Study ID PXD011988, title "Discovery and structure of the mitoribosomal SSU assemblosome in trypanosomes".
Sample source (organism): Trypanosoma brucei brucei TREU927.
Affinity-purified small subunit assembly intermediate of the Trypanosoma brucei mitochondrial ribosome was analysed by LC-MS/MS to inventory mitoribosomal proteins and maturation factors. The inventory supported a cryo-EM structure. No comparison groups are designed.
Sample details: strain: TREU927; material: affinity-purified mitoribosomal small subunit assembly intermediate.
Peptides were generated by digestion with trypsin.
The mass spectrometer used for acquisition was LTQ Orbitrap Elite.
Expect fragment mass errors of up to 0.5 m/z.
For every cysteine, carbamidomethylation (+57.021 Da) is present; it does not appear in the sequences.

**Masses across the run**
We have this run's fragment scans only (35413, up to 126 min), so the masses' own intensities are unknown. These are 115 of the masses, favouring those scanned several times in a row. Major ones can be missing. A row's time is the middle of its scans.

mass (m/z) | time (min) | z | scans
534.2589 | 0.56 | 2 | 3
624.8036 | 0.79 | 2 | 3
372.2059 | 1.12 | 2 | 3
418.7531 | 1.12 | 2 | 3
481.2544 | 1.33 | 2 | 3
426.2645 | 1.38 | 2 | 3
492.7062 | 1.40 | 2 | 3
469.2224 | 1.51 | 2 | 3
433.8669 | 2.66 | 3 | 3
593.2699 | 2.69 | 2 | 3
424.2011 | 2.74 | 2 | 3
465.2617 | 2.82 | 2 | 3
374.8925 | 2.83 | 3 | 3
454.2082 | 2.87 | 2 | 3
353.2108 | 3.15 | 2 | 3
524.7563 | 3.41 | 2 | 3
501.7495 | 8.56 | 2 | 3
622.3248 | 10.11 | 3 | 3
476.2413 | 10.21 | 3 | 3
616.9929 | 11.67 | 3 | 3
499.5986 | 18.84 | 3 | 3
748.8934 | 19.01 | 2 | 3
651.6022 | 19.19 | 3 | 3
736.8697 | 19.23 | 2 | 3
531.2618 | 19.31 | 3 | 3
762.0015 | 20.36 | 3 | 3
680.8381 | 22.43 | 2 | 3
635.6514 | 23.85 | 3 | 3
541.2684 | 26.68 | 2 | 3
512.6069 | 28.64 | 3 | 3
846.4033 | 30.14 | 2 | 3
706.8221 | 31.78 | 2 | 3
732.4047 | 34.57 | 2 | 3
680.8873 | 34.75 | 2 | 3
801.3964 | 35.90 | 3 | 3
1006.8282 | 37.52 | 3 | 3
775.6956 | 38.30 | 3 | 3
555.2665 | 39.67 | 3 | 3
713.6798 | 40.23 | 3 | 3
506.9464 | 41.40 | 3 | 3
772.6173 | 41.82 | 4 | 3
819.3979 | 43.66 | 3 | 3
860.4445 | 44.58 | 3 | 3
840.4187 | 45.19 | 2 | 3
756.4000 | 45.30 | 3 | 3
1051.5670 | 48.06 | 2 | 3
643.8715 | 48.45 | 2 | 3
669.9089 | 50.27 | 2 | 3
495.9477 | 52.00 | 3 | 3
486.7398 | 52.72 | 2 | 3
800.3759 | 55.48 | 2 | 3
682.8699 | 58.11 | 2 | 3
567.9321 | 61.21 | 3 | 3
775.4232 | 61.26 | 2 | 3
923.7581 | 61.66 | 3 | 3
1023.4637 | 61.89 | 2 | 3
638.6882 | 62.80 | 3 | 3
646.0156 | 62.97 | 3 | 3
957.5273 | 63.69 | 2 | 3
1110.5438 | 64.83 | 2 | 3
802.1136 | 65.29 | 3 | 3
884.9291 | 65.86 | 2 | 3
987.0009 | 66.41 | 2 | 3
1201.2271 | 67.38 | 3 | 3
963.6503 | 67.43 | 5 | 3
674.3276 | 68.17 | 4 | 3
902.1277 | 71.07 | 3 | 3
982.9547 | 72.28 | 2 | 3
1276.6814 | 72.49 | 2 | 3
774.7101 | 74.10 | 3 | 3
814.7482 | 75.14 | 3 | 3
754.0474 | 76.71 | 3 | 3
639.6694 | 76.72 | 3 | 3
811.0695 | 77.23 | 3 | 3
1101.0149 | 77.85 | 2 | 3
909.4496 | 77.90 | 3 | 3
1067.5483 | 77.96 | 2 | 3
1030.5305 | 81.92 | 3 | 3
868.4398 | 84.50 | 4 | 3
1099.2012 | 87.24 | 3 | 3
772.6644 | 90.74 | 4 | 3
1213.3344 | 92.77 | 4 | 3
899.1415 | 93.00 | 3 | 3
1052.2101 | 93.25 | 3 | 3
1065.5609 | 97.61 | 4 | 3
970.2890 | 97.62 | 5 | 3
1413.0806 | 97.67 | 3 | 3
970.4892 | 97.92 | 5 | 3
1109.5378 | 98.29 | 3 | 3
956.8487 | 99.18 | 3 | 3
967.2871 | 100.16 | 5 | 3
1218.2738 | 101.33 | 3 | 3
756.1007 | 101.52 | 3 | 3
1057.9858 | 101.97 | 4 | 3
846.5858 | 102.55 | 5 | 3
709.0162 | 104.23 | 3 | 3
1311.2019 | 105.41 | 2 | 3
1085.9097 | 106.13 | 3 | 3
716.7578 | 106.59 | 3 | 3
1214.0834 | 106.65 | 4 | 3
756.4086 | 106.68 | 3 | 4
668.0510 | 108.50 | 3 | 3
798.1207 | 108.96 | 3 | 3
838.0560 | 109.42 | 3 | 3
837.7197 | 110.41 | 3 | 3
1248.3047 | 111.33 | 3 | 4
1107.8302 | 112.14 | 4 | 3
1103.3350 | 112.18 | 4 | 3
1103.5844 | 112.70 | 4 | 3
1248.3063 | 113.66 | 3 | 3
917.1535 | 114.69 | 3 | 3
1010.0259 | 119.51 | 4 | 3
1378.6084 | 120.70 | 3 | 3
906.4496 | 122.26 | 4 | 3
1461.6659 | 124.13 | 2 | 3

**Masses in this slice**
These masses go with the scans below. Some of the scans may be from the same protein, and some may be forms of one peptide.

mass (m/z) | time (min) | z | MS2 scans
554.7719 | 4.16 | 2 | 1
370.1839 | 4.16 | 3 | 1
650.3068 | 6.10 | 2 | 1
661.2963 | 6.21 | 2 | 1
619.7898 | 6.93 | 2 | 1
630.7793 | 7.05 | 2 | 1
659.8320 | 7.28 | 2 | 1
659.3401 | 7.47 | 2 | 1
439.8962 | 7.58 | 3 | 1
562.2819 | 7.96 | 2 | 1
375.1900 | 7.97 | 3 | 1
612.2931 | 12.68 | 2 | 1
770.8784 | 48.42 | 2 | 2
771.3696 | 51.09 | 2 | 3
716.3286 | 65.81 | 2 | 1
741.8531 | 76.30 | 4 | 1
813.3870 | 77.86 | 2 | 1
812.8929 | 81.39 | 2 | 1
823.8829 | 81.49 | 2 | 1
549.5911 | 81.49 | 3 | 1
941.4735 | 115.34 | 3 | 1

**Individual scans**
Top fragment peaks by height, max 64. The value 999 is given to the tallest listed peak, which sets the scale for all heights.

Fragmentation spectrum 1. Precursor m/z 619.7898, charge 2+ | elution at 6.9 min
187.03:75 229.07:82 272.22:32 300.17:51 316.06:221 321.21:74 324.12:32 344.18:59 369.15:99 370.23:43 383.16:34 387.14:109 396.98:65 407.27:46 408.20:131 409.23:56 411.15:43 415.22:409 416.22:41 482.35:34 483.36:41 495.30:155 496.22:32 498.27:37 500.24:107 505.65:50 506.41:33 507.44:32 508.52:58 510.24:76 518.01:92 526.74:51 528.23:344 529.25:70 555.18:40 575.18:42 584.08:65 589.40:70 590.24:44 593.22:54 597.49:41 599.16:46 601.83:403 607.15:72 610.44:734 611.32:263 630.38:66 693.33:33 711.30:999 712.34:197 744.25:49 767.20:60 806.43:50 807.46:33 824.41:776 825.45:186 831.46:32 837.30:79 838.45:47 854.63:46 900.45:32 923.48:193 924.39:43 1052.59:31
Assignment: ADEVLTDSSSSK (99%)
Labelled peaks:
187.03 75 b2
229.07 82 ?
272.22 32 ?
300.17 51 ?
316.06 221 b3
321.21 74 y3
324.12 32 ?
344.18 59 ?
369.15 99 ?
370.23 43 ?
383.16 34 ?
387.14 109 a4
396.98 65 ?
407.27 46 ?
408.20 131 y4
409.23 56 ?
411.15 43 ?
415.22 409 b4
416.22 41 b4 iso1
482.35 34 ?
483.36 41 ?
495.30 155 y5
496.22 32 y5 iso1
498.27 37 ?
500.24 107 a5
505.65 50 ?
506.41 33 ?
507.44 32 ?
508.52 58 ?
510.24 76 b5-H2O
518.01 92 y10-H2O^2+
526.74 51 y10^2+
528.23 344 b5
529.25 70 b5 iso1
555.18 40 ?
575.18 42 ?
584.08 65 ?
589.40 70 ?
590.24 44 ?
593.22 54 y6-NH3
597.49 41 ?
599.16 46 ?
601.83 403 ?
607.15 72 ?
610.44 734 ?
611.32 263 ?
630.38 66 ?
693.33 33 y7-H2O
711.30 999 y7
712.34 197 y7 iso1
744.25 49 b7
767.20 60 ?
806.43 50 y8-H2O
807.46 33 ?
824.41 776 y8
825.45 186 y8 iso1
831.46 32 b8
837.30 79 ?
838.45 47 ?
854.63 46 ?
900.45 32 b9-H2O
923.48 193 y9
924.39 43 y9 iso1
1052.59 31 y10

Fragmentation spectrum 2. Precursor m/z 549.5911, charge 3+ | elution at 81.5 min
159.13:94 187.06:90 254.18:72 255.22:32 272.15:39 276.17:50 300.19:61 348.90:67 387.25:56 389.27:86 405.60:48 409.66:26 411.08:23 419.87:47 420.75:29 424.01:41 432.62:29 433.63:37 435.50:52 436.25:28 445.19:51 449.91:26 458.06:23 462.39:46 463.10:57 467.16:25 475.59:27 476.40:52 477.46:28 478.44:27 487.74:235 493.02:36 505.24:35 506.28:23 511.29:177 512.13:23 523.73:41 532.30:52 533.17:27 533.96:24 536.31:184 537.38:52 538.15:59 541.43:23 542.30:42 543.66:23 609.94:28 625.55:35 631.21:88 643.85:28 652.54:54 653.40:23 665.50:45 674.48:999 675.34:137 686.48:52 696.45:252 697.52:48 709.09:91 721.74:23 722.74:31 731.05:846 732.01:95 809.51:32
Assignment: DAISNEWLCFLTR + a sodium ion in place of a proton (+21.982 Da) (site open) (90%)
Labelled peaks:
159.13 94 imm W
187.06 90 b2
254.18 72 ?
255.22 32 ?
272.15 39 a3
276.17 50 y2
300.19 61 b3
348.90 67 ?
387.25 56 b4
389.27 86 y3
405.60 48 ?
409.66 26 ?
411.08 23 ?
419.87 47 ?
420.75 29 ?
424.01 41 ?
432.62 29 ?
433.63 37 ?
435.50 52 ?
436.25 28 ?
445.19 51 ?
449.91 26 ?
458.06 23 ?
462.39 46 ?
463.10 57 ?
467.16 25 ?
475.59 27 ?
476.40 52 ?
477.46 28 ?
478.44 27 ?
487.74 235 ?
493.02 36 ?
505.24 35 ?
506.28 23 ?
511.29 177 ?
512.13 23 ?
523.73 41 ?
532.30 52 ?
533.17 27 ?
533.96 24 ?
536.31 184 y4
537.38 52 y4 iso1
538.15 59 ?
541.43 23 ?
542.30 42 ?
543.66 23 ?
609.94 28 ?
625.55 35 ?
631.21 88 y9^2+
643.85 28 ?
652.54 54 ?
653.40 23 ?
665.50 45 ?
674.48 999 y10^2+
675.34 137 ?
686.48 52 ?
696.45 252 y5
697.52 48 y5 iso1
709.09 91 ?
721.74 23 ?
722.74 31 ?
731.05 846 y11^2+
732.01 95 ?
809.51 32 y6

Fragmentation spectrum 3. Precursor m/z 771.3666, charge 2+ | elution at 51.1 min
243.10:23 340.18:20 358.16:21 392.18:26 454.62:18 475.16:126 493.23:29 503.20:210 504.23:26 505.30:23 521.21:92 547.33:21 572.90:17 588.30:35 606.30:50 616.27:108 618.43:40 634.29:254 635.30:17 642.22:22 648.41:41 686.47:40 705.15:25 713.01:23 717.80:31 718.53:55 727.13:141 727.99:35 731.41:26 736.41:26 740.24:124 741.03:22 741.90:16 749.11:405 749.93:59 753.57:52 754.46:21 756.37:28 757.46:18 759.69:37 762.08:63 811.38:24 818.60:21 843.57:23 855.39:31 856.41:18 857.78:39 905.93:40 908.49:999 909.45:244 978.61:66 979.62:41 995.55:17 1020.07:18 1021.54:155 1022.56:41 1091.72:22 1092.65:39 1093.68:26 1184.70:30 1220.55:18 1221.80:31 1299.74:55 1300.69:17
Assignment: EIDYLPYTDLN(+0.98)GK (85%)
Labelled peaks:
243.10 23 b2
340.18 20 b3-H2O
358.16 21 b3
392.18 26 ?
454.62 18 ?
475.16 126 ?
493.23 29 a4
503.20 210 b4-H2O
504.23 26 ?
505.30 23 ?
521.21 92 b4
547.33 21 y5
572.90 17 ?
588.30 35 ?
606.30 50 a5
616.27 108 b5-H2O
618.43 40 ?
634.29 254 b5
635.30 17 b5 iso1
642.22 22 ?
648.41 41 y6
686.47 40 ?
705.15 25 ?
713.01 23 ?
717.80 31 ?
718.53 55 ?
727.13 141 ?
727.99 35 ?
731.41 26 b6
736.41 26 ?
740.24 124 ?
741.03 22 ?
741.90 16 ?
749.11 405 ?
749.93 59 ?
753.57 52 ?
754.46 21 ?
756.37 28 ?
757.46 18 ?
759.69 37 ?
762.08 63 ?
811.38 24 y7
818.60 21 ?
843.57 23 ?
855.39 31 ?
856.41 18 ?
857.78 39 ?
905.93 40 ?
908.49 999 y8
909.45 244 y8 iso1
978.61 66 ?
979.62 41 ?
995.55 17 b8
1020.07 18 ?
1021.54 155 y9
1022.56 41 y9 iso1
1091.72 22 ?
1092.65 39 b9-H2O
1093.68 26 b9-H2O iso1
1184.70 30 y10
1220.55 18 ?
1221.80 31 ?
1299.74 55 y11
1300.69 17 y11 iso1

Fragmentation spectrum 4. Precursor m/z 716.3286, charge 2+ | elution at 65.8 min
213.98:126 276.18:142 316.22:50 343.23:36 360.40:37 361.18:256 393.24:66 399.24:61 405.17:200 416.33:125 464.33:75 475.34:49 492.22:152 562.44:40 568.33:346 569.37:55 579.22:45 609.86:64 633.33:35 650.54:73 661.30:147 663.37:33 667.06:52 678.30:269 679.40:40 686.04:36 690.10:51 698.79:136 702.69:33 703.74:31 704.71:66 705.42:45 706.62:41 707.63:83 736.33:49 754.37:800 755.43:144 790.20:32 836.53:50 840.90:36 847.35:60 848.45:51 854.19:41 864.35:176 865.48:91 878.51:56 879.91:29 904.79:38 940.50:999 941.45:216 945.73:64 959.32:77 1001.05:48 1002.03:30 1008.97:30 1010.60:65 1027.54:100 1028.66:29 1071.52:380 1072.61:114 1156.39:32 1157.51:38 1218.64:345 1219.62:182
Assignment: VNFMWWYETR (99%)
Labelled peaks:
213.98 126 b2
276.18 142 y2
316.22 50 ?
343.23 36 b3-H2O
360.40 37 ?
361.18 256 b3
393.24 66 ?
399.24 61 ?
405.17 200 y3
416.33 125 ?
464.33 75 a4
475.34 49 b4-NH3
492.22 152 b4
562.44 40 ?
568.33 346 y4
569.37 55 y4 iso1
579.22 45 ?
609.86 64 y8^2+
633.33 35 ?
650.54 73 ?
661.30 147 b5-NH3
663.37 33 ?
667.06 52 ?
678.30 269 b5
679.40 40 b5 iso1
686.04 36 ?
690.10 51 ?
698.79 136 ?
702.69 33 ?
703.74 31 ?
704.71 66 ?
705.42 45 ?
706.62 41 ?
707.63 83 precursor-H2O^2+
736.33 49 y5-H2O
754.37 800 y5
755.43 144 y5 iso1
790.20 32 ?
836.53 50 ?
840.90 36 ?
847.35 60 b6-NH3
848.45 51 ?
854.19 41 ?
864.35 176 b6
865.48 91 b6 iso1
878.51 56 ?
879.91 29 ?
904.79 38 ?
940.50 999 y6
941.45 216 y6 iso1
945.73 64 ?
959.32 77 ?
1001.05 48 ?
1002.03 30 ?
1008.97 30 ?
1010.60 65 ?
1027.54 100 b7
1028.66 29 b7 iso1
1071.52 380 y7
1072.61 114 y7 iso1
1156.39 32 b8
1157.51 38 ?
1218.64 345 y8
1219.62 182 y8 iso1

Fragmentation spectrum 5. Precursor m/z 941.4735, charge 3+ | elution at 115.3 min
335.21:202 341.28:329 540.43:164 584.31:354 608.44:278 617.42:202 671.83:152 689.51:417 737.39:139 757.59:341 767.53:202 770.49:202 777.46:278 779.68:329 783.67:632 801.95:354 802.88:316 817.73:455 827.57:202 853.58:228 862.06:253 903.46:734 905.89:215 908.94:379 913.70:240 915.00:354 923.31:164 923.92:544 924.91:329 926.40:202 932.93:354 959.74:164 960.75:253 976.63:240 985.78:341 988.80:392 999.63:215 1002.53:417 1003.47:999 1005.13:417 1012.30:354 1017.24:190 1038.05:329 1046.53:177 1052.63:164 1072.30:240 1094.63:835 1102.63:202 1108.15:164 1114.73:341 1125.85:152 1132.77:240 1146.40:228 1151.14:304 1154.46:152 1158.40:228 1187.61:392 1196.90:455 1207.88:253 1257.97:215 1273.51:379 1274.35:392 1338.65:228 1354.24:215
Assignment: no confident match

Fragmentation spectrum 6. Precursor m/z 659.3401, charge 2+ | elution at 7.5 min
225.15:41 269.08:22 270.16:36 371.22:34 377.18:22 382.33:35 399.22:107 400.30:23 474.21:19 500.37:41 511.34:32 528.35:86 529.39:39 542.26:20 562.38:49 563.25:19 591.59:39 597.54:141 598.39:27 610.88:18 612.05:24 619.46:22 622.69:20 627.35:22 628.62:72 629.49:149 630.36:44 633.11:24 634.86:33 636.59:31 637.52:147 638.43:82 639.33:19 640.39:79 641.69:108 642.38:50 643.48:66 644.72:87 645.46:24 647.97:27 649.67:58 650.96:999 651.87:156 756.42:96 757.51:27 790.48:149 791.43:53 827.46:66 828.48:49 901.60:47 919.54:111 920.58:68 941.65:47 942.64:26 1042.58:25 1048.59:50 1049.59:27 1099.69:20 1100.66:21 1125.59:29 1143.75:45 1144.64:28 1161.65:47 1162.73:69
Assignment: RLEEEVANTTR (99%)
Labelled peaks:
225.15 41 ?
269.08 22 ?
270.16 36 b2
371.22 34 a3
377.18 22 y3
382.33 35 b3-NH3
399.22 107 b3
400.30 23 b3 iso1
474.21 19 ?
500.37 41 a4
511.34 32 b4-NH3
528.35 86 b4
529.39 39 b4 iso1
542.26 20 ?
562.38 49 y5
563.25 19 y5 iso1
591.59 39 ?
597.54 141 ?
598.39 27 ?
610.88 18 ?
612.05 24 ?
619.46 22 ?
622.69 20 ?
627.35 22 ?
628.62 72 ?
629.49 149 a5
630.36 44 ?
633.11 24 ?
634.86 33 ?
636.59 31 ?
637.52 147 ?
638.43 82 ?
639.33 19 ?
640.39 79 b5-NH3
641.69 108 ?
642.38 50 ?
643.48 66 y6-H2O
644.72 87 ?
645.46 24 ?
647.97 27 ?
649.67 58 ?
650.96 999 ?
651.87 156 ?
756.42 96 b6
757.51 27 b6 iso1
790.48 149 y7
791.43 53 y7 iso1
827.46 66 b7
828.48 49 ?
901.60 47 ?
919.54 111 y8
920.58 68 y8 iso1
941.65 47 b8
942.64 26 b8 iso1
1042.58 25 b9
1048.59 50 y9
1049.59 27 y9 iso1
1099.69 20 ?
1100.66 21 ?
1125.59 29 b10-H2O
1143.75 45 ?
1144.64 28 ?
1161.65 47 y10
1162.73 69 ?

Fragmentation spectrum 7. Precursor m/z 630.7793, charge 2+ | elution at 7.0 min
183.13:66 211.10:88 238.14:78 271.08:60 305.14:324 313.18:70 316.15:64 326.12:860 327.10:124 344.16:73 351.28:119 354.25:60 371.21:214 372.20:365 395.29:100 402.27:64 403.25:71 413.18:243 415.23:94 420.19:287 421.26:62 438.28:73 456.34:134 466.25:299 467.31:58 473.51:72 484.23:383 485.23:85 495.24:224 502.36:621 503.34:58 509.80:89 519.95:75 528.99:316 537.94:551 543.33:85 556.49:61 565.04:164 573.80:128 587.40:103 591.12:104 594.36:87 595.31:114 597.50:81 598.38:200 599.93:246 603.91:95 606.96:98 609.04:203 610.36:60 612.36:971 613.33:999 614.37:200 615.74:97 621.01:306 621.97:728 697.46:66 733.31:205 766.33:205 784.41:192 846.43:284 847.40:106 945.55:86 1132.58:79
Assignment: unknown

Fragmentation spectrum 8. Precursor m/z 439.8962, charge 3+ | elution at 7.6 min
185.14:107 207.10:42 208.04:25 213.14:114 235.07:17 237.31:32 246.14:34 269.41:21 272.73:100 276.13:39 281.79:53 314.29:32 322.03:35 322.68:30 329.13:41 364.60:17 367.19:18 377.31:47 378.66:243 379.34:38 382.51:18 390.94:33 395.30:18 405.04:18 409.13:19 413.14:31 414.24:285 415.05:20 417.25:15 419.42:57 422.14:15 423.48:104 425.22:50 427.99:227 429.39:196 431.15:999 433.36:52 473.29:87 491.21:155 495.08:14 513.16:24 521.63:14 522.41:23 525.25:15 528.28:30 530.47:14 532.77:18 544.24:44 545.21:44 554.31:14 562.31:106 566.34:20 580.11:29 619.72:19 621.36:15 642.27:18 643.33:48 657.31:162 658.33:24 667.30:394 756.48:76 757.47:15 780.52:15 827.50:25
Same neutral mass as scan 6, at another charge and at about the same time. Recurring here: that scan's b4, b6, b7, y3 and y5.
Assignment: RLEEEVANTTR (99%)
Labelled peaks:
185.14 107 ?
207.10 42 ?
208.04 25 ?
213.14 114 ?
235.07 17 ?
237.31 32 ?
246.14 34 ?
269.41 21 ?
272.73 100 y5-H2O^2+
276.13 39 y2
281.79 53 y5^2+
314.29 32 ?
322.03 35 ?
322.68 30 ?
329.13 41 b5^2+
364.60 17 ?
367.19 18 ?
377.31 47 y3
378.66 243 b6^2+
379.34 38 ?
382.51 18 ?
390.94 33 ?
395.30 18 ?
405.04 18 ?
409.13 19 ?
413.14 31 ?
414.24 285 b7^2+
415.05 20 ?
417.25 15 ?
419.42 57 ?
422.14 15 ?
423.48 104 ?
425.22 50 ?
427.99 227 ?
429.39 196 ?
431.15 999 ?
433.36 52 ?
473.29 87 y4-H2O
491.21 155 y4
495.08 14 ?
513.16 24 ?
521.63 14 ?
522.41 23 ?
525.25 15 ?
528.28 30 b4
530.47 14 ?
532.77 18 ?
544.24 44 ?
545.21 44 ?
554.31 14 ?
562.31 106 y5
566.34 20 ?
580.11 29 ?
619.72 19 ?
621.36 15 ?
642.27 18 ?
643.33 48 ?
657.31 162 b5
658.33 24 b5 iso1
667.30 394 ?
756.48 76 b6
757.47 15 b6 iso1
780.52 15 ?
827.50 25 b7

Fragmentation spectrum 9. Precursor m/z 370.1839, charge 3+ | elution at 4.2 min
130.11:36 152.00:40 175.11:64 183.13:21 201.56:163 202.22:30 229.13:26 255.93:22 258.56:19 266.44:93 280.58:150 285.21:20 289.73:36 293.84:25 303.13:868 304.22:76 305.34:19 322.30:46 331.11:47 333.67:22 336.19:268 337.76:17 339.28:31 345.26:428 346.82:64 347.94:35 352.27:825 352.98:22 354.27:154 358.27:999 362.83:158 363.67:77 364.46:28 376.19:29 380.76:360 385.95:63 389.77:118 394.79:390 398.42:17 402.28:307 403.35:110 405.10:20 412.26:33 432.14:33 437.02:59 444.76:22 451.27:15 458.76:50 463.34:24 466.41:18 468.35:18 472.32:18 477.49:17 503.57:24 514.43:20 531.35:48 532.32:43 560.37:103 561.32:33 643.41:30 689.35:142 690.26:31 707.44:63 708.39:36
Assignment: ERYEEVQR (99%)
Labelled peaks:
130.11 36 ?
152.00 40 ?
175.11 64 y1
183.13 21 ?
201.56 163 y3^2+
202.22 30 ?
229.13 26 ?
255.93 22 ?
258.56 19 ?
266.44 93 y4^2+
280.58 150 b4-H2O^2+
285.21 20 ?
289.73 36 b4^2+
293.84 25 ?
303.13 868 y2
304.22 76 ?
305.34 19 ?
322.30 46 ?
331.11 47 ?
333.67 22 ?
336.19 268 ?
337.76 17 ?
339.28 31 ?
345.26 428 b5-H2O^2+
346.82 64 ?
347.94 35 ?
352.27 825 ?
352.98 22 ?
354.27 154 b5^2+
358.27 999 ?
362.83 158 ?
363.67 77 ?
364.46 28 ?
376.19 29 ?
380.76 360 ?
385.95 63 ?
389.77 118 ?
394.79 390 b6-H2O^2+
398.42 17 ?
402.28 307 y3
403.35 110 y3 iso1
405.10 20 ?
412.26 33 y6^2+
432.14 33 ?
437.02 59 ?
444.76 22 ?
451.27 15 ?
458.76 50 ?
463.34 24 ?
466.41 18 ?
468.35 18 ?
472.32 18 ?
477.49 17 ?
503.57 24 ?
514.43 20 ?
531.35 48 y4
532.32 43 ?
560.37 103 b4-H2O
561.32 33 b4-H2O iso1
643.41 30 ?
689.35 142 b5-H2O
690.26 31 b5-H2O iso1
707.44 63 b5
708.39 36 b5 iso1

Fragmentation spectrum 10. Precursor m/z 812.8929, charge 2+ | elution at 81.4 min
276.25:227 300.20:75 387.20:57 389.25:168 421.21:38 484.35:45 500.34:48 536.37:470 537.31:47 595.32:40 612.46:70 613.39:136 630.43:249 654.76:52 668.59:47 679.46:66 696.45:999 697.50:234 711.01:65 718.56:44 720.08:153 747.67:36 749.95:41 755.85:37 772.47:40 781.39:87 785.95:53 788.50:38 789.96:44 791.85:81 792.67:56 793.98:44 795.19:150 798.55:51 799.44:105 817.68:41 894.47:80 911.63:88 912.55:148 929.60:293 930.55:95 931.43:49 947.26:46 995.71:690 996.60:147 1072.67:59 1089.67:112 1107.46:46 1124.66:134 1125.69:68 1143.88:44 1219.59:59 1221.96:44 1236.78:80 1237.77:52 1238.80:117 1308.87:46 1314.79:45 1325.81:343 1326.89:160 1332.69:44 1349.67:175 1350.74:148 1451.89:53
Against scan 2, this peptide measures about 21.98 Da lighter. Recurring here: scan 2's b3, b4, y2, y3, y4 and y5. Shifted by that mass, divided by the ion's charge: scan 2's y11^2+ to 720.08.
Assignment: DAISNEWLCFLTR (99%)
Labelled peaks:
276.25 227 y2
300.20 75 b3
387.20 57 b4
389.25 168 y3
421.21 38 ?
484.35 45 b5-NH3
500.34 48 ?
536.37 470 y4
537.31 47 y4 iso1
595.32 40 ?
612.46 70 b6-H2O
613.39 136 b6-NH3
630.43 249 b6
654.76 52 ?
668.59 47 ?
679.46 66 y5-NH3
696.45 999 y5
697.50 234 y5 iso1
711.01 65 ?
718.56 44 ?
720.08 153 y11^2+
747.67 36 ?
749.95 41 ?
755.85 37 ?
772.47 40 ?
781.39 87 ?
785.95 53 ?
788.50 38 a7
789.96 44 ?
791.85 81 ?
792.67 56 ?
793.98 44 ?
795.19 150 ?
798.55 51 b7-H2O
799.44 105 b7-NH3
817.68 41 ?
894.47 80 ?
911.63 88 b8-H2O
912.55 148 b8-NH3
929.60 293 b8
930.55 95 b8 iso1
931.43 49 ?
947.26 46 ?
995.71 690 y7
996.60 147 y7 iso1
1072.67 59 b9-NH3
1089.67 112 b9
1107.46 46 ?
1124.66 134 y8
1125.69 68 y8 iso1
1143.88 44 ?
1219.59 59 b10-NH3
1221.96 44 ?
1236.78 80 b10
1237.77 52 b10 iso1
1238.80 117 y9
1308.87 46 ?
1314.79 45 ?
1325.81 343 y10
1326.89 160 y10 iso1
1332.69 44 b11-NH3
1349.67 175 b11
1350.74 148 b11 iso1
1451.89 53 ?

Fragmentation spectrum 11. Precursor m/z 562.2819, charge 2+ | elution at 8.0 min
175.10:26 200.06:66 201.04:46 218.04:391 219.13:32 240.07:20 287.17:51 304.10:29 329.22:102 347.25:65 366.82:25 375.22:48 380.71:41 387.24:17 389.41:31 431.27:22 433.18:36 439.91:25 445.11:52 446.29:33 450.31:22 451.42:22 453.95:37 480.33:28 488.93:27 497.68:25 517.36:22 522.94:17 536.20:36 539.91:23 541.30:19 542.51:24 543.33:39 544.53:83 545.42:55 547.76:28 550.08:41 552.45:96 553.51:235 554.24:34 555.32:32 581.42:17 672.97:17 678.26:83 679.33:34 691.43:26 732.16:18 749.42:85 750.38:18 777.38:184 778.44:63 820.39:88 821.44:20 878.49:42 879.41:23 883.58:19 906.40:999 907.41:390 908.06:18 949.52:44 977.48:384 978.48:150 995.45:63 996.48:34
Assignment: FREMNVEAK (99%)
Labelled peaks:
175.10 26 ?
200.06 66 y2-H2O
201.04 46 ?
218.04 391 y2
219.13 32 ?
240.07 20 ?
287.17 51 b2-NH3
304.10 29 b2
329.22 102 y3-H2O
347.25 65 y3
366.82 25 ?
375.22 48 ?
380.71 41 ?
387.24 17 ?
389.41 31 ?
431.27 22 ?
433.18 36 b3
439.91 25 ?
445.11 52 ?
446.29 33 ?
450.31 22 ?
451.42 22 ?
453.95 37 ?
480.33 28 ?
488.93 27 ?
497.68 25 ?
517.36 22 ?
522.94 17 ?
536.20 36 ?
539.91 23 ?
541.30 19 ?
542.51 24 ?
543.33 39 y5-NH3
544.53 83 ?
545.42 55 ?
547.76 28 ?
550.08 41 ?
552.45 96 ?
553.51 235 precursor-H2O^2+
554.24 34 ?
555.32 32 ?
581.42 17 ?
672.97 17 ?
678.26 83 b5
679.33 34 b5 iso1
691.43 26 y6
732.16 18 ?
749.42 85 a6
750.38 18 ?
777.38 184 b6
778.44 63 b6 iso1
820.39 88 y7
821.44 20 y7 iso1
878.49 42 ?
879.41 23 ?
883.58 19 ?
906.40 999 b7
907.41 390 b7 iso1
908.06 18 ?
949.52 44 ?
977.48 384 b8
978.48 150 b8 iso1
995.45 63 ?
996.48 34 ?

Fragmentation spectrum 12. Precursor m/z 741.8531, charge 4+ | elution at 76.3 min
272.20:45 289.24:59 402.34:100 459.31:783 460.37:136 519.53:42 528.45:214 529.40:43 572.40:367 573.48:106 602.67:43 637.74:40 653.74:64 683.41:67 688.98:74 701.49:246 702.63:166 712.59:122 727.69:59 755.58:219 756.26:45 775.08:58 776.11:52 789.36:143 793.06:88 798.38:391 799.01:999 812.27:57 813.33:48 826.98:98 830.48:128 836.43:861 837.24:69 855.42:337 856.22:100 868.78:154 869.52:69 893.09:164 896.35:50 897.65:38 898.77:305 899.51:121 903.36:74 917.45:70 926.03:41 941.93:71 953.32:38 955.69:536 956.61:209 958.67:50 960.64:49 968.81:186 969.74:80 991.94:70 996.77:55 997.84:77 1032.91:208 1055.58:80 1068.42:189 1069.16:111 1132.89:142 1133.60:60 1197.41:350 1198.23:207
Assignment: unidentified

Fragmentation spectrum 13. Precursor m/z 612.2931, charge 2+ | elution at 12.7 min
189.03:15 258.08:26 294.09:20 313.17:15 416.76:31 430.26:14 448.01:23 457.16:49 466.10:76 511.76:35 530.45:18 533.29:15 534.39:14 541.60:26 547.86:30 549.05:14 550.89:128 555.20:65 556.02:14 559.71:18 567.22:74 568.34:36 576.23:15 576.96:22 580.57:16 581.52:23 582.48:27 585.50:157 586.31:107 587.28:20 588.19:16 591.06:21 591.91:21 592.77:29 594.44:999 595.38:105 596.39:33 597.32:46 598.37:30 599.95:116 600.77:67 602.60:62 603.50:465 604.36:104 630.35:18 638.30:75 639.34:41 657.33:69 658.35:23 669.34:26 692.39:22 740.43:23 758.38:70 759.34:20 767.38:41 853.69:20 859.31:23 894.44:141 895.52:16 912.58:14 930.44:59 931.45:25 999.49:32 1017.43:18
Assignment: AGSQLEATTASTS (99%)
Labelled peaks:
189.03 15 ?
258.08 26 ?
294.09 20 y3
313.17 15 ?
416.76 31 ?
430.26 14 ?
448.01 23 ?
457.16 49 b5
466.10 76 y5
511.76 35 ?
530.45 18 ?
533.29 15 ?
534.39 14 ?
541.60 26 ?
547.86 30 ?
549.05 14 ?
550.89 128 ?
555.20 65 ?
556.02 14 ?
559.71 18 ?
567.22 74 y6
568.34 36 ?
576.23 15 ?
576.96 22 ?
580.57 16 ?
581.52 23 ?
582.48 27 ?
585.50 157 ?
586.31 107 b6
587.28 20 b6 iso1
588.19 16 ?
591.06 21 ?
591.91 21 ?
592.77 29 ?
594.44 999 ?
595.38 105 ?
596.39 33 ?
597.32 46 ?
598.37 30 ?
599.95 116 ?
600.77 67 ?
602.60 62 ?
603.50 465 precursor-H2O^2+
604.36 104 ?
630.35 18 ?
638.30 75 y7
639.34 41 ?
657.33 69 b7
658.35 23 b7 iso1
669.34 26 ?
692.39 22 ?
740.43 23 b8-H2O
758.38 70 b8
759.34 20 b8 iso1
767.38 41 y8
853.69 20 ?
859.31 23 b9
894.44 141 ?
895.52 16 ?
912.58 14 ?
930.44 59 b10
931.45 25 b10 iso1
999.49 32 b11-H2O
1017.43 18 ?

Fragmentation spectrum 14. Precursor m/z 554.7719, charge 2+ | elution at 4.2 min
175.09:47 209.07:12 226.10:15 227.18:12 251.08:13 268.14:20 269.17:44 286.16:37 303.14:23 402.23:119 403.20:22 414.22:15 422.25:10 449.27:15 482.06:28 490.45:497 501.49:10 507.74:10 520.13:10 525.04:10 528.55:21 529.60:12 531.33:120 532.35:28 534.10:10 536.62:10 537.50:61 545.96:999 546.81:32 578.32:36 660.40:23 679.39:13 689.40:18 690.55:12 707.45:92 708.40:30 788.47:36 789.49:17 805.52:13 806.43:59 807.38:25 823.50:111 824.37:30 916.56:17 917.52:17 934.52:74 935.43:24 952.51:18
Same neutral mass as scan 9, in a different charge state and at about the same time. The peaks in common include that scan's b5, y1, y2, y3 and y4.
Assignment: ERYEEVQR (99%)
Labelled peaks:
175.09 47 y1
209.07 12 ?
226.10 15 ?
227.18 12 ?
251.08 13 ?
268.14 20 b2-H2O
269.17 44 b2-NH3
286.16 37 ?
303.14 23 y2
402.23 119 y3
403.20 22 y3 iso1
414.22 15 ?
422.25 10 ?
449.27 15 ?
482.06 28 ?
490.45 497 y7^2+
501.49 10 ?
507.74 10 ?
520.13 10 ?
525.04 10 ?
528.55 21 ?
529.60 12 ?
531.33 120 y4
532.35 28 y4 iso1
534.10 10 ?
536.62 10 ?
537.50 61 ?
545.96 999 precursor-H2O^2+
546.81 32 ?
578.32 36 b4
660.40 23 y5
679.39 13 ?
689.40 18 ?
690.55 12 ?
707.45 92 b5
708.40 30 b5 iso1
788.47 36 b6-H2O
789.49 17 ?
805.52 13 ?
806.43 59 ?
807.38 25 ?
823.50 111 y6
824.37 30 y6 iso1
916.56 17 ?
917.52 17 ?
934.52 74 b7
935.43 24 b7 iso1
952.51 18 ?

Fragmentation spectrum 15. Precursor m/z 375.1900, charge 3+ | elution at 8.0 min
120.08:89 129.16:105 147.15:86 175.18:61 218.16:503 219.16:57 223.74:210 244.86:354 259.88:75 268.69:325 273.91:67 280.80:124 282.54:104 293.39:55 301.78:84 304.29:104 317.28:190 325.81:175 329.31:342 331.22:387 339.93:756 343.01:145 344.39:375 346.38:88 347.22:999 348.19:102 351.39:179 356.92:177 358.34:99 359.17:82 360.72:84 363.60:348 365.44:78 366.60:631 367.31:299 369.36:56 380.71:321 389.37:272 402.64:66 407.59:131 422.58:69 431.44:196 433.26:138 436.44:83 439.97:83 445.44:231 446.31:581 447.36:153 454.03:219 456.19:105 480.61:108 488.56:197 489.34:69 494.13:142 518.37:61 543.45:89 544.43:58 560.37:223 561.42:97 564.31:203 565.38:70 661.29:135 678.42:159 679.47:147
Same neutral mass as scan 11, in a different charge state and at about the same time. Recurring here: that scan's b2, b3, b5, y2 and y3.
Assignment: FREMNVEAK (99%)
Labelled peaks:
120.08 89 imm F
129.16 105 y1-H2O
147.15 86 y1
175.18 61 ?
218.16 503 y2
219.16 57 ?
223.74 210 y4^2+
244.86 354 ?
259.88 75 ?
268.69 325 ?
273.91 67 ?
280.80 124 y5^2+
282.54 104 ?
293.39 55 ?
301.78 84 ?
304.29 104 b2
317.28 190 ?
325.81 175 ?
329.31 342 ?
331.22 387 ?
339.93 756 b5^2+
343.01 145 ?
344.39 375 ?
346.38 88 y6^2+
347.22 999 y3
348.19 102 ?
351.39 179 ?
356.92 177 ?
358.34 99 ?
359.17 82 ?
360.72 84 ?
363.60 348 ?
365.44 78 ?
366.60 631 ?
367.31 299 ?
369.36 56 precursor-H2O^3+
380.71 321 ?
389.37 272 b6^2+
402.64 66 ?
407.59 131 ?
422.58 69 ?
431.44 196 ?
433.26 138 b3
436.44 83 ?
439.97 83 ?
445.44 231 ?
446.31 581 y4
447.36 153 y4 iso1
454.03 219 b7^2+
456.19 105 ?
480.61 108 ?
488.56 197 ?
489.34 69 ?
494.13 142 ?
518.37 61 ?
543.45 89 ?
544.43 58 ?
560.37 223 y5
561.42 97 y5 iso1
564.31 203 b4
565.38 70 b4 iso1
661.29 135 ?
678.42 159 b5
679.47 147 ?

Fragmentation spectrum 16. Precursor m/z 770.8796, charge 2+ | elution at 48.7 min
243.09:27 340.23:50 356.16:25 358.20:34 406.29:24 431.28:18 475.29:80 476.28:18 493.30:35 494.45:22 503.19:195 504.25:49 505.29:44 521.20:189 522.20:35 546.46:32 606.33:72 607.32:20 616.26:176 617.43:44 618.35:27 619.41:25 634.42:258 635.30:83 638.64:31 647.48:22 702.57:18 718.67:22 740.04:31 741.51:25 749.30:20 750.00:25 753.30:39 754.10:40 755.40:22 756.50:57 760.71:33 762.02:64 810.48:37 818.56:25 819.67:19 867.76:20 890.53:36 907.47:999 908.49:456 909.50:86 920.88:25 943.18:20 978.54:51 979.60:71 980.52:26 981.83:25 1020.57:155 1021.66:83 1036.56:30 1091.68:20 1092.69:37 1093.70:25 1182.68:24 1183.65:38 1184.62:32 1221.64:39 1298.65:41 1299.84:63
Compared with scan 3, this peptide measures about 0.97 Da lighter. The peaks in common include that scan's b2, b3, b4 and b5.
Assignment: EIDYLPYTDLNGK (99%)
Labelled peaks:
243.09 27 b2
340.23 50 b3-H2O
356.16 25 ?
358.20 34 b3
406.29 24 ?
431.28 18 y4
475.29 80 ?
476.28 18 ?
493.30 35 a4
494.45 22 ?
503.19 195 b4-H2O
504.25 49 ?
505.29 44 ?
521.20 189 b4
522.20 35 b4 iso1
546.46 32 ?
606.33 72 a5
607.32 20 ?
616.26 176 b5-H2O
617.43 44 b5-H2O iso1
618.35 27 ?
619.41 25 ?
634.42 258 b5
635.30 83 b5 iso1
638.64 31 ?
647.48 22 y6
702.57 18 ?
718.67 22 ?
740.04 31 ?
741.51 25 ?
749.30 20 ?
750.00 25 ?
753.30 39 ?
754.10 40 ?
755.40 22 ?
756.50 57 ?
760.71 33 ?
762.02 64 precursor-H2O^2+
810.48 37 y7
818.56 25 ?
819.67 19 ?
867.76 20 ?
890.53 36 y8-NH3
907.47 999 y8
908.49 456 y8 iso1
909.50 86 ?
920.88 25 ?
943.18 20 ?
978.54 51 ?
979.60 71 ?
980.52 26 ?
981.83 25 ?
1020.57 155 y9
1021.66 83 y9 iso1
1036.56 30 ?
1091.68 20 ?
1092.69 37 ?
1093.70 25 ?
1182.68 24 ?
1183.65 38 y10
1184.62 32 y10 iso1
1221.64 39 ?
1298.65 41 y11
1299.84 63 ?

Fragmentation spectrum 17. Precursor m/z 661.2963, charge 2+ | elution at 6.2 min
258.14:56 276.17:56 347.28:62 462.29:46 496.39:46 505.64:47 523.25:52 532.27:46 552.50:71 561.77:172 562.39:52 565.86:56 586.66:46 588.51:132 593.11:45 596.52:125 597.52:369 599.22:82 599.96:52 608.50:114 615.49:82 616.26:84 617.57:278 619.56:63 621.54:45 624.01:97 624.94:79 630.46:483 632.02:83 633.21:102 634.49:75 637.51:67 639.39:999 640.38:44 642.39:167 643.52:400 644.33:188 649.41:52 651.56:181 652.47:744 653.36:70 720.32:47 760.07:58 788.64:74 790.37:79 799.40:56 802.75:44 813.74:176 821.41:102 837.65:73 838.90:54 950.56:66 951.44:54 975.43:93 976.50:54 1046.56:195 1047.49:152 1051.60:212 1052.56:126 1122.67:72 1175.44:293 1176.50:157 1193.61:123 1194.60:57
Assignment: unidentified

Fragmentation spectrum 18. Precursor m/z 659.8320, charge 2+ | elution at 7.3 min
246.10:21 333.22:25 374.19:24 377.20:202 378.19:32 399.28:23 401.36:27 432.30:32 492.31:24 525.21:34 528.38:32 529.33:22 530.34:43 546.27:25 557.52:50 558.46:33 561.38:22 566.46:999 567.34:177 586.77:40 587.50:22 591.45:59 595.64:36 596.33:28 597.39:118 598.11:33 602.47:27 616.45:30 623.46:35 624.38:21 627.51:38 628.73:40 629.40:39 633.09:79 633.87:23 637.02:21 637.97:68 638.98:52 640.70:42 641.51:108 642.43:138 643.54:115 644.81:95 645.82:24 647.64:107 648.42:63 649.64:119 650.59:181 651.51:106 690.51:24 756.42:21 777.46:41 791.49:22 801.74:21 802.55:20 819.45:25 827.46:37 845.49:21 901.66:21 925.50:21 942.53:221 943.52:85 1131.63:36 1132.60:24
Against scan 8, this peptide measures about 0.98 Da heavier. Shared peaks include scan 8's b4, b6, b7 and y3.
Assignment: RLEEEVAN(+0.98)TTR (99%)
Labelled peaks:
246.10 21 ?
333.22 25 ?
374.19 24 ?
377.20 202 y3
378.19 32 y3 iso1
399.28 23 b3
401.36 27 ?
432.30 32 ?
492.31 24 y4
525.21 34 ?
528.38 32 b4
529.33 22 ?
530.34 43 ?
546.27 25 y5-NH3
557.52 50 ?
558.46 33 ?
561.38 22 ?
566.46 999 ?
567.34 177 ?
586.77 40 ?
587.50 22 ?
591.45 59 ?
595.64 36 ?
596.33 28 ?
597.39 118 ?
598.11 33 ?
602.47 27 ?
616.45 30 ?
623.46 35 ?
624.38 21 ?
627.51 38 ?
628.73 40 ?
629.40 39 ?
633.09 79 ?
633.87 23 ?
637.02 21 ?
637.97 68 ?
638.98 52 ?
640.70 42 ?
641.51 108 ?
642.43 138 ?
643.54 115 ?
644.81 95 ?
645.82 24 ?
647.64 107 ?
648.42 63 ?
649.64 119 ?
650.59 181 precursor-H2O^2+
651.51 106 ?
690.51 24 ?
756.42 21 b6
777.46 41 ?
791.49 22 y7
801.74 21 ?
802.55 20 ?
819.45 25 ?
827.46 37 b7
845.49 21 ?
901.66 21 ?
925.50 21 b8-NH3
942.53 221 b8
943.52 85 b8 iso1
1131.63 36 ?
1132.60 24 ?

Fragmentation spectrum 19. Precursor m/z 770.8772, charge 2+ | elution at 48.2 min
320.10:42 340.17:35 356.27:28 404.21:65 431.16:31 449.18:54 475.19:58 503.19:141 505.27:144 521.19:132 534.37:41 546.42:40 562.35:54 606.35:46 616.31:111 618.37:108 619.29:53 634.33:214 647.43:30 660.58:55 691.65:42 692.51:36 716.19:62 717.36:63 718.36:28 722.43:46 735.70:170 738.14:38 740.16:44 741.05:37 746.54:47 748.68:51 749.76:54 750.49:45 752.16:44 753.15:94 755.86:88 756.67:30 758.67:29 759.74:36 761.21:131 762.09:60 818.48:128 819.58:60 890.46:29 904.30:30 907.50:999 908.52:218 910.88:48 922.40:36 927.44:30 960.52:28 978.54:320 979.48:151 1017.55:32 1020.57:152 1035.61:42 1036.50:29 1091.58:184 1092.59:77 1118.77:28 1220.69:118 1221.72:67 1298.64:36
The same precursor as scan 16. Shared peaks include that scan's b4, b5, y4, y6, y8, y9 and y11.
Assignment: EIDYLPYTDLNGK (99%)
Labelled peaks:
320.10 42 ?
340.17 35 b3-H2O
356.27 28 ?
404.21 65 ?
431.16 31 y4
449.18 54 ?
475.19 58 ?
503.19 141 b4-H2O
505.27 144 ?
521.19 132 b4
534.37 41 ?
546.42 40 y5
562.35 54 ?
606.35 46 a5
616.31 111 b5-H2O
618.37 108 ?
619.29 53 ?
634.33 214 b5
647.43 30 y6
660.58 55 ?
691.65 42 ?
692.51 36 ?
716.19 62 ?
717.36 63 ?
718.36 28 ?
722.43 46 ?
735.70 170 ?
738.14 38 ?
740.16 44 ?
741.05 37 ?
746.54 47 ?
748.68 51 ?
749.76 54 ?
750.49 45 ?
752.16 44 ?
753.15 94 ?
755.86 88 ?
756.67 30 ?
758.67 29 ?
759.74 36 ?
761.21 131 ?
762.09 60 ?
818.48 128 ?
819.58 60 ?
890.46 29 y8-NH3
904.30 30 ?
907.50 999 y8
908.52 218 y8 iso1
910.88 48 ?
922.40 36 ?
927.44 30 ?
960.52 28 ?
978.54 320 ?
979.48 151 ?
1017.55 32 ?
1020.57 152 y9
1035.61 42 ?
1036.50 29 ?
1091.58 184 ?
1092.59 77 ?
1118.77 28 ?
1220.69 118 ?
1221.72 67 ?
1298.64 36 y11

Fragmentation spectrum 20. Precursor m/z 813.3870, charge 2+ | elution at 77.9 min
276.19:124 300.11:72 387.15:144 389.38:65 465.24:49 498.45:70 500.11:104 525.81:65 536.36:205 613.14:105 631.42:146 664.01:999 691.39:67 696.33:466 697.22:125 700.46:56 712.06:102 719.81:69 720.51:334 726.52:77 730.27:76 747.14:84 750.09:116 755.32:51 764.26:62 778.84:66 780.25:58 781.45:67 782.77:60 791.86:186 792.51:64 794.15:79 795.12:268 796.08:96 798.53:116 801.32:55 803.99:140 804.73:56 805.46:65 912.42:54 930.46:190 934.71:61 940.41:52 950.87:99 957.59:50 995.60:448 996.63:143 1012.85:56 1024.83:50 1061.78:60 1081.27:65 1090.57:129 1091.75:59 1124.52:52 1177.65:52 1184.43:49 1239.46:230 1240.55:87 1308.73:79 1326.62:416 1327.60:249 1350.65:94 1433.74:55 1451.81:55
Relative to scan 10, this peptide measures about 0.99 Da heavier. Recurring here: scan 10's b4, y2, y3, y4, y5, y7, y8 and y11^2+.
Assignment: DAISN(+0.98)EWLCFLTR (99%)
Labelled peaks:
276.19 124 y2
300.11 72 b3
387.15 144 b4
389.38 65 y3
465.24 49 ?
498.45 70 y7^2+
500.11 104 ?
525.81 65 ?
536.36 205 y4
613.14 105 b6-H2O
631.42 146 b6
664.01 999 y10^2+
691.39 67 ?
696.33 466 y5
697.22 125 y5 iso1
700.46 56 ?
712.06 102 ?
719.81 69 ?
720.51 334 y11^2+
726.52 77 ?
730.27 76 ?
747.14 84 y12-H2O^2+
750.09 116 ?
755.32 51 ?
764.26 62 ?
778.84 66 ?
780.25 58 ?
781.45 67 ?
782.77 60 ?
791.86 186 ?
792.51 64 y6-NH3
794.15 79 ?
795.12 268 ?
796.08 96 ?
798.53 116 ?
801.32 55 ?
803.99 140 ?
804.73 56 ?
805.46 65 ?
912.42 54 b8-H2O
930.46 190 b8
934.71 61 ?
940.41 52 ?
950.87 99 ?
957.59 50 ?
995.60 448 y7
996.63 143 y7 iso1
1012.85 56 ?
1024.83 50 ?
1061.78 60 ?
1081.27 65 ?
1090.57 129 b9
1091.75 59 b9 iso1
1124.52 52 y8
1177.65 52 ?
1184.43 49 ?
1239.46 230 y9
1240.55 87 y9 iso1
1308.73 79 y10-H2O
1326.62 416 y10
1327.60 249 y10 iso1
1350.65 94 b11
1433.74 55 b12-H2O
1451.81 55 b12

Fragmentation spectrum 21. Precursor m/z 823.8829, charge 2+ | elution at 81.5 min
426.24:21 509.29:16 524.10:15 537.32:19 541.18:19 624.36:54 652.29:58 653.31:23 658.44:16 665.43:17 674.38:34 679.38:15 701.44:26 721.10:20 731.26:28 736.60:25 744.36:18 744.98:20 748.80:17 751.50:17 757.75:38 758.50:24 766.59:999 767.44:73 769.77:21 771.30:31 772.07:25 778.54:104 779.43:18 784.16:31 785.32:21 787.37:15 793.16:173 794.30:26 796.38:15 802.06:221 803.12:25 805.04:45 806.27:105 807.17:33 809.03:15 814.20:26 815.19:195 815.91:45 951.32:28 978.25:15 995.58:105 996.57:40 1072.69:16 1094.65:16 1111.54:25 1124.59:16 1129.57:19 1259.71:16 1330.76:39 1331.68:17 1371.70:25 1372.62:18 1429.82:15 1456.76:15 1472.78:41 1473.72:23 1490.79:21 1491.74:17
Assignment: unassigned

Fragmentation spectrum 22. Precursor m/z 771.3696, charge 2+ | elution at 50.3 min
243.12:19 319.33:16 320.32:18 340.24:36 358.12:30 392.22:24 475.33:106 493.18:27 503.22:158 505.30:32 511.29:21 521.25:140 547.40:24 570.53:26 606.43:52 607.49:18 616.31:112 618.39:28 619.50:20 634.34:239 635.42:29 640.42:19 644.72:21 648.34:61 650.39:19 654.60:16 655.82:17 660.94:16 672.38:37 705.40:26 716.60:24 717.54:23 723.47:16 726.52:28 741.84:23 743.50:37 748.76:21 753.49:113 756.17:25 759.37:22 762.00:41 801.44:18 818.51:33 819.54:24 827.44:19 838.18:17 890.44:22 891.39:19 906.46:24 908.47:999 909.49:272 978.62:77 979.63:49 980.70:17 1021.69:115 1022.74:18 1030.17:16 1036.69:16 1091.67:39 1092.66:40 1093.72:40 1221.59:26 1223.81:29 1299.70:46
The same precursor as scan 3. Shared peaks include that scan's b3, b4, b5, y5, y6, y8, y9 and y11.
Assignment: EIDYLPYTDLN(+0.98)GK (95%)
Labelled peaks:
243.12 19 b2
319.33 16 ?
320.32 18 ?
340.24 36 b3-H2O
358.12 30 b3
392.22 24 ?
475.33 106 ?
493.18 27 a4
503.22 158 b4-H2O
505.30 32 ?
511.29 21 y9^2+
521.25 140 b4
547.40 24 y5
570.53 26 ?
606.43 52 a5
607.49 18 ?
616.31 112 b5-H2O
618.39 28 ?
619.50 20 ?
634.34 239 b5
635.42 29 b5 iso1
640.42 19 ?
644.72 21 ?
648.34 61 y6
650.39 19 ?
654.60 16 ?
655.82 17 ?
660.94 16 ?
672.38 37 ?
705.40 26 ?
716.60 24 ?
717.54 23 ?
723.47 16 ?
726.52 28 ?
741.84 23 ?
743.50 37 ?
748.76 21 ?
753.49 113 ?
756.17 25 ?
759.37 22 ?
762.00 41 ?
801.44 18 ?
818.51 33 ?
819.54 24 ?
827.44 19 ?
838.18 17 ?
890.44 22 y8-H2O
891.39 19 ?
906.46 24 ?
908.47 999 y8
909.49 272 y8 iso1
978.62 77 ?
979.63 49 ?
980.70 17 ?
1021.69 115 y9
1022.74 18 y9 iso1
1030.17 16 ?
1036.69 16 ?
1091.67 39 ?
1092.66 40 b9-H2O
1093.72 40 ?
1221.59 26 ?
1223.81 29 ?
1299.70 46 y11

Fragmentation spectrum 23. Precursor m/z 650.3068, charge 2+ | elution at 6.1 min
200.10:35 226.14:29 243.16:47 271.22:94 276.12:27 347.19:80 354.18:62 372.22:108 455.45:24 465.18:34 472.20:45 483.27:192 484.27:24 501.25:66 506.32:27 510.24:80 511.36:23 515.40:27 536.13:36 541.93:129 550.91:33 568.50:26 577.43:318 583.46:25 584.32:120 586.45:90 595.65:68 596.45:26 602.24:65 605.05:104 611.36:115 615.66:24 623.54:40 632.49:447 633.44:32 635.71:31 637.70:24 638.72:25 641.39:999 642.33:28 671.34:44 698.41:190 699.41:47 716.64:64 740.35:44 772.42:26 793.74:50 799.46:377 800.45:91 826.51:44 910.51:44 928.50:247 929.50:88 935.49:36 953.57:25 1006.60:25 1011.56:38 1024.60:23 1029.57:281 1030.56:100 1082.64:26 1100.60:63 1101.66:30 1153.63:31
Assignment: GAAATETSTYAEK (99%)
Labelled peaks:
200.10 35 b3
226.14 29 ?
243.16 47 a4
271.22 94 b4
276.12 27 y2
347.19 80 y3
354.18 62 b5-H2O
372.22 108 b5
455.45 24 ?
465.18 34 ?
472.20 45 ?
483.27 192 b6-H2O
484.27 24 b6-H2O iso1
501.25 66 b6
506.32 27 ?
510.24 80 y4
511.36 23 y4 iso1
515.40 27 y9^2+
536.13 36 ?
541.93 129 y10-H2O^2+
550.91 33 y10^2+
568.50 26 ?
577.43 318 y11-H2O^2+
583.46 25 ?
584.32 120 b7-H2O
586.45 90 y11^2+
595.65 68 ?
596.45 26 ?
602.24 65 b7
605.05 104 ?
611.36 115 y5
615.66 24 ?
623.54 40 ?
632.49 447 ?
633.44 32 ?
635.71 31 ?
637.70 24 ?
638.72 25 ?
641.39 999 precursor-H2O^2+
642.33 28 ?
671.34 44 b8-H2O
698.41 190 y6
699.41 47 y6 iso1
716.64 64 ?
740.35 44 ?
772.42 26 b9-H2O
793.74 50 ?
799.46 377 y7
800.45 91 y7 iso1
826.51 44 ?
910.51 44 y8-H2O
928.50 247 y8
929.50 88 y8 iso1
935.49 36 b10-H2O
953.57 25 b10
1006.60 25 b11-H2O
1011.56 38 y9-H2O
1024.60 23 b11
1029.57 281 y9
1030.56 100 y9 iso1
1082.64 26 y10-H2O
1100.60 63 y10
1101.66 30 y10 iso1
1153.63 31 ?

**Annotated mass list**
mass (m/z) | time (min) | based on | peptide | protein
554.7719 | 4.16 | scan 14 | ERYEEVQR | Uncharacterized protein (Q585A3)
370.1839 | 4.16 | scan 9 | ERYEEVQR | Uncharacterized protein (Q585A3)
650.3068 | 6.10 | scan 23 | GAAATETSTYAEK | Uncharacterized protein (Q585A3)
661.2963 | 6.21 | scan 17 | unknown | -
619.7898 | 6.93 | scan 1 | ADEVLTDSSSSK | Uncharacterized protein (Q585A3)
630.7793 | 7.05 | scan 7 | unknown | -
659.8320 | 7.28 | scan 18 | RLEEEVAN(+0.98)TTR | Uncharacterized protein (Q585A3)
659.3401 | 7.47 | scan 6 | RLEEEVANTTR | Uncharacterized protein (Q585A3)
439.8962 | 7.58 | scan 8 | RLEEEVANTTR | Uncharacterized protein (Q585A3)
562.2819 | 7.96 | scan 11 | FREMNVEAK | Uncharacterized protein (Q585A3)
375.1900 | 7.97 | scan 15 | FREMNVEAK | Uncharacterized protein (Q585A3)
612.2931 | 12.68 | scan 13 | AGSQLEATTASTS | Uncharacterized protein (Q585A3)
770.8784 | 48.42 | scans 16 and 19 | EIDYLPYTDLNGK | Uncharacterized protein (Q585A3)
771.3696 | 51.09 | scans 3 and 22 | EIDYLPYTDLN(+0.98)GK | Uncharacterized protein (Q585A3)
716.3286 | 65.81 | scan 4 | VNFMWWYETR | Uncharacterized protein (Q585A3)
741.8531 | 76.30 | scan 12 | unknown | -
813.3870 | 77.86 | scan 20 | DAISN(+0.98)EWLCFLTR | Uncharacterized protein (Q585A3)
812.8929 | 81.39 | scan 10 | DAISNEWLCFLTR | Uncharacterized protein (Q585A3)
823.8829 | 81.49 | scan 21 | unknown | -
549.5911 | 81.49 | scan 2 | DAISNEWLCFLTR, carrying a sodium ion in place of a proton (+21.982 Da) at an undetermined site | Uncharacterized protein (Q585A3)
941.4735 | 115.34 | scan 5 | unknown | -

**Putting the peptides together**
- Scans 1, 2, 3, 4, 6, 8, 9, 10, 11, 13, 14, 15, 16, 18, 19, 20, 22 and 23: 9 peptides of Uncharacterized protein (Tb06.3A7.1270, Q585A3). These scans cover residues 158-178, 195-216, 222-232, 241-263, 269-280 and 290-302 of its 302 residues.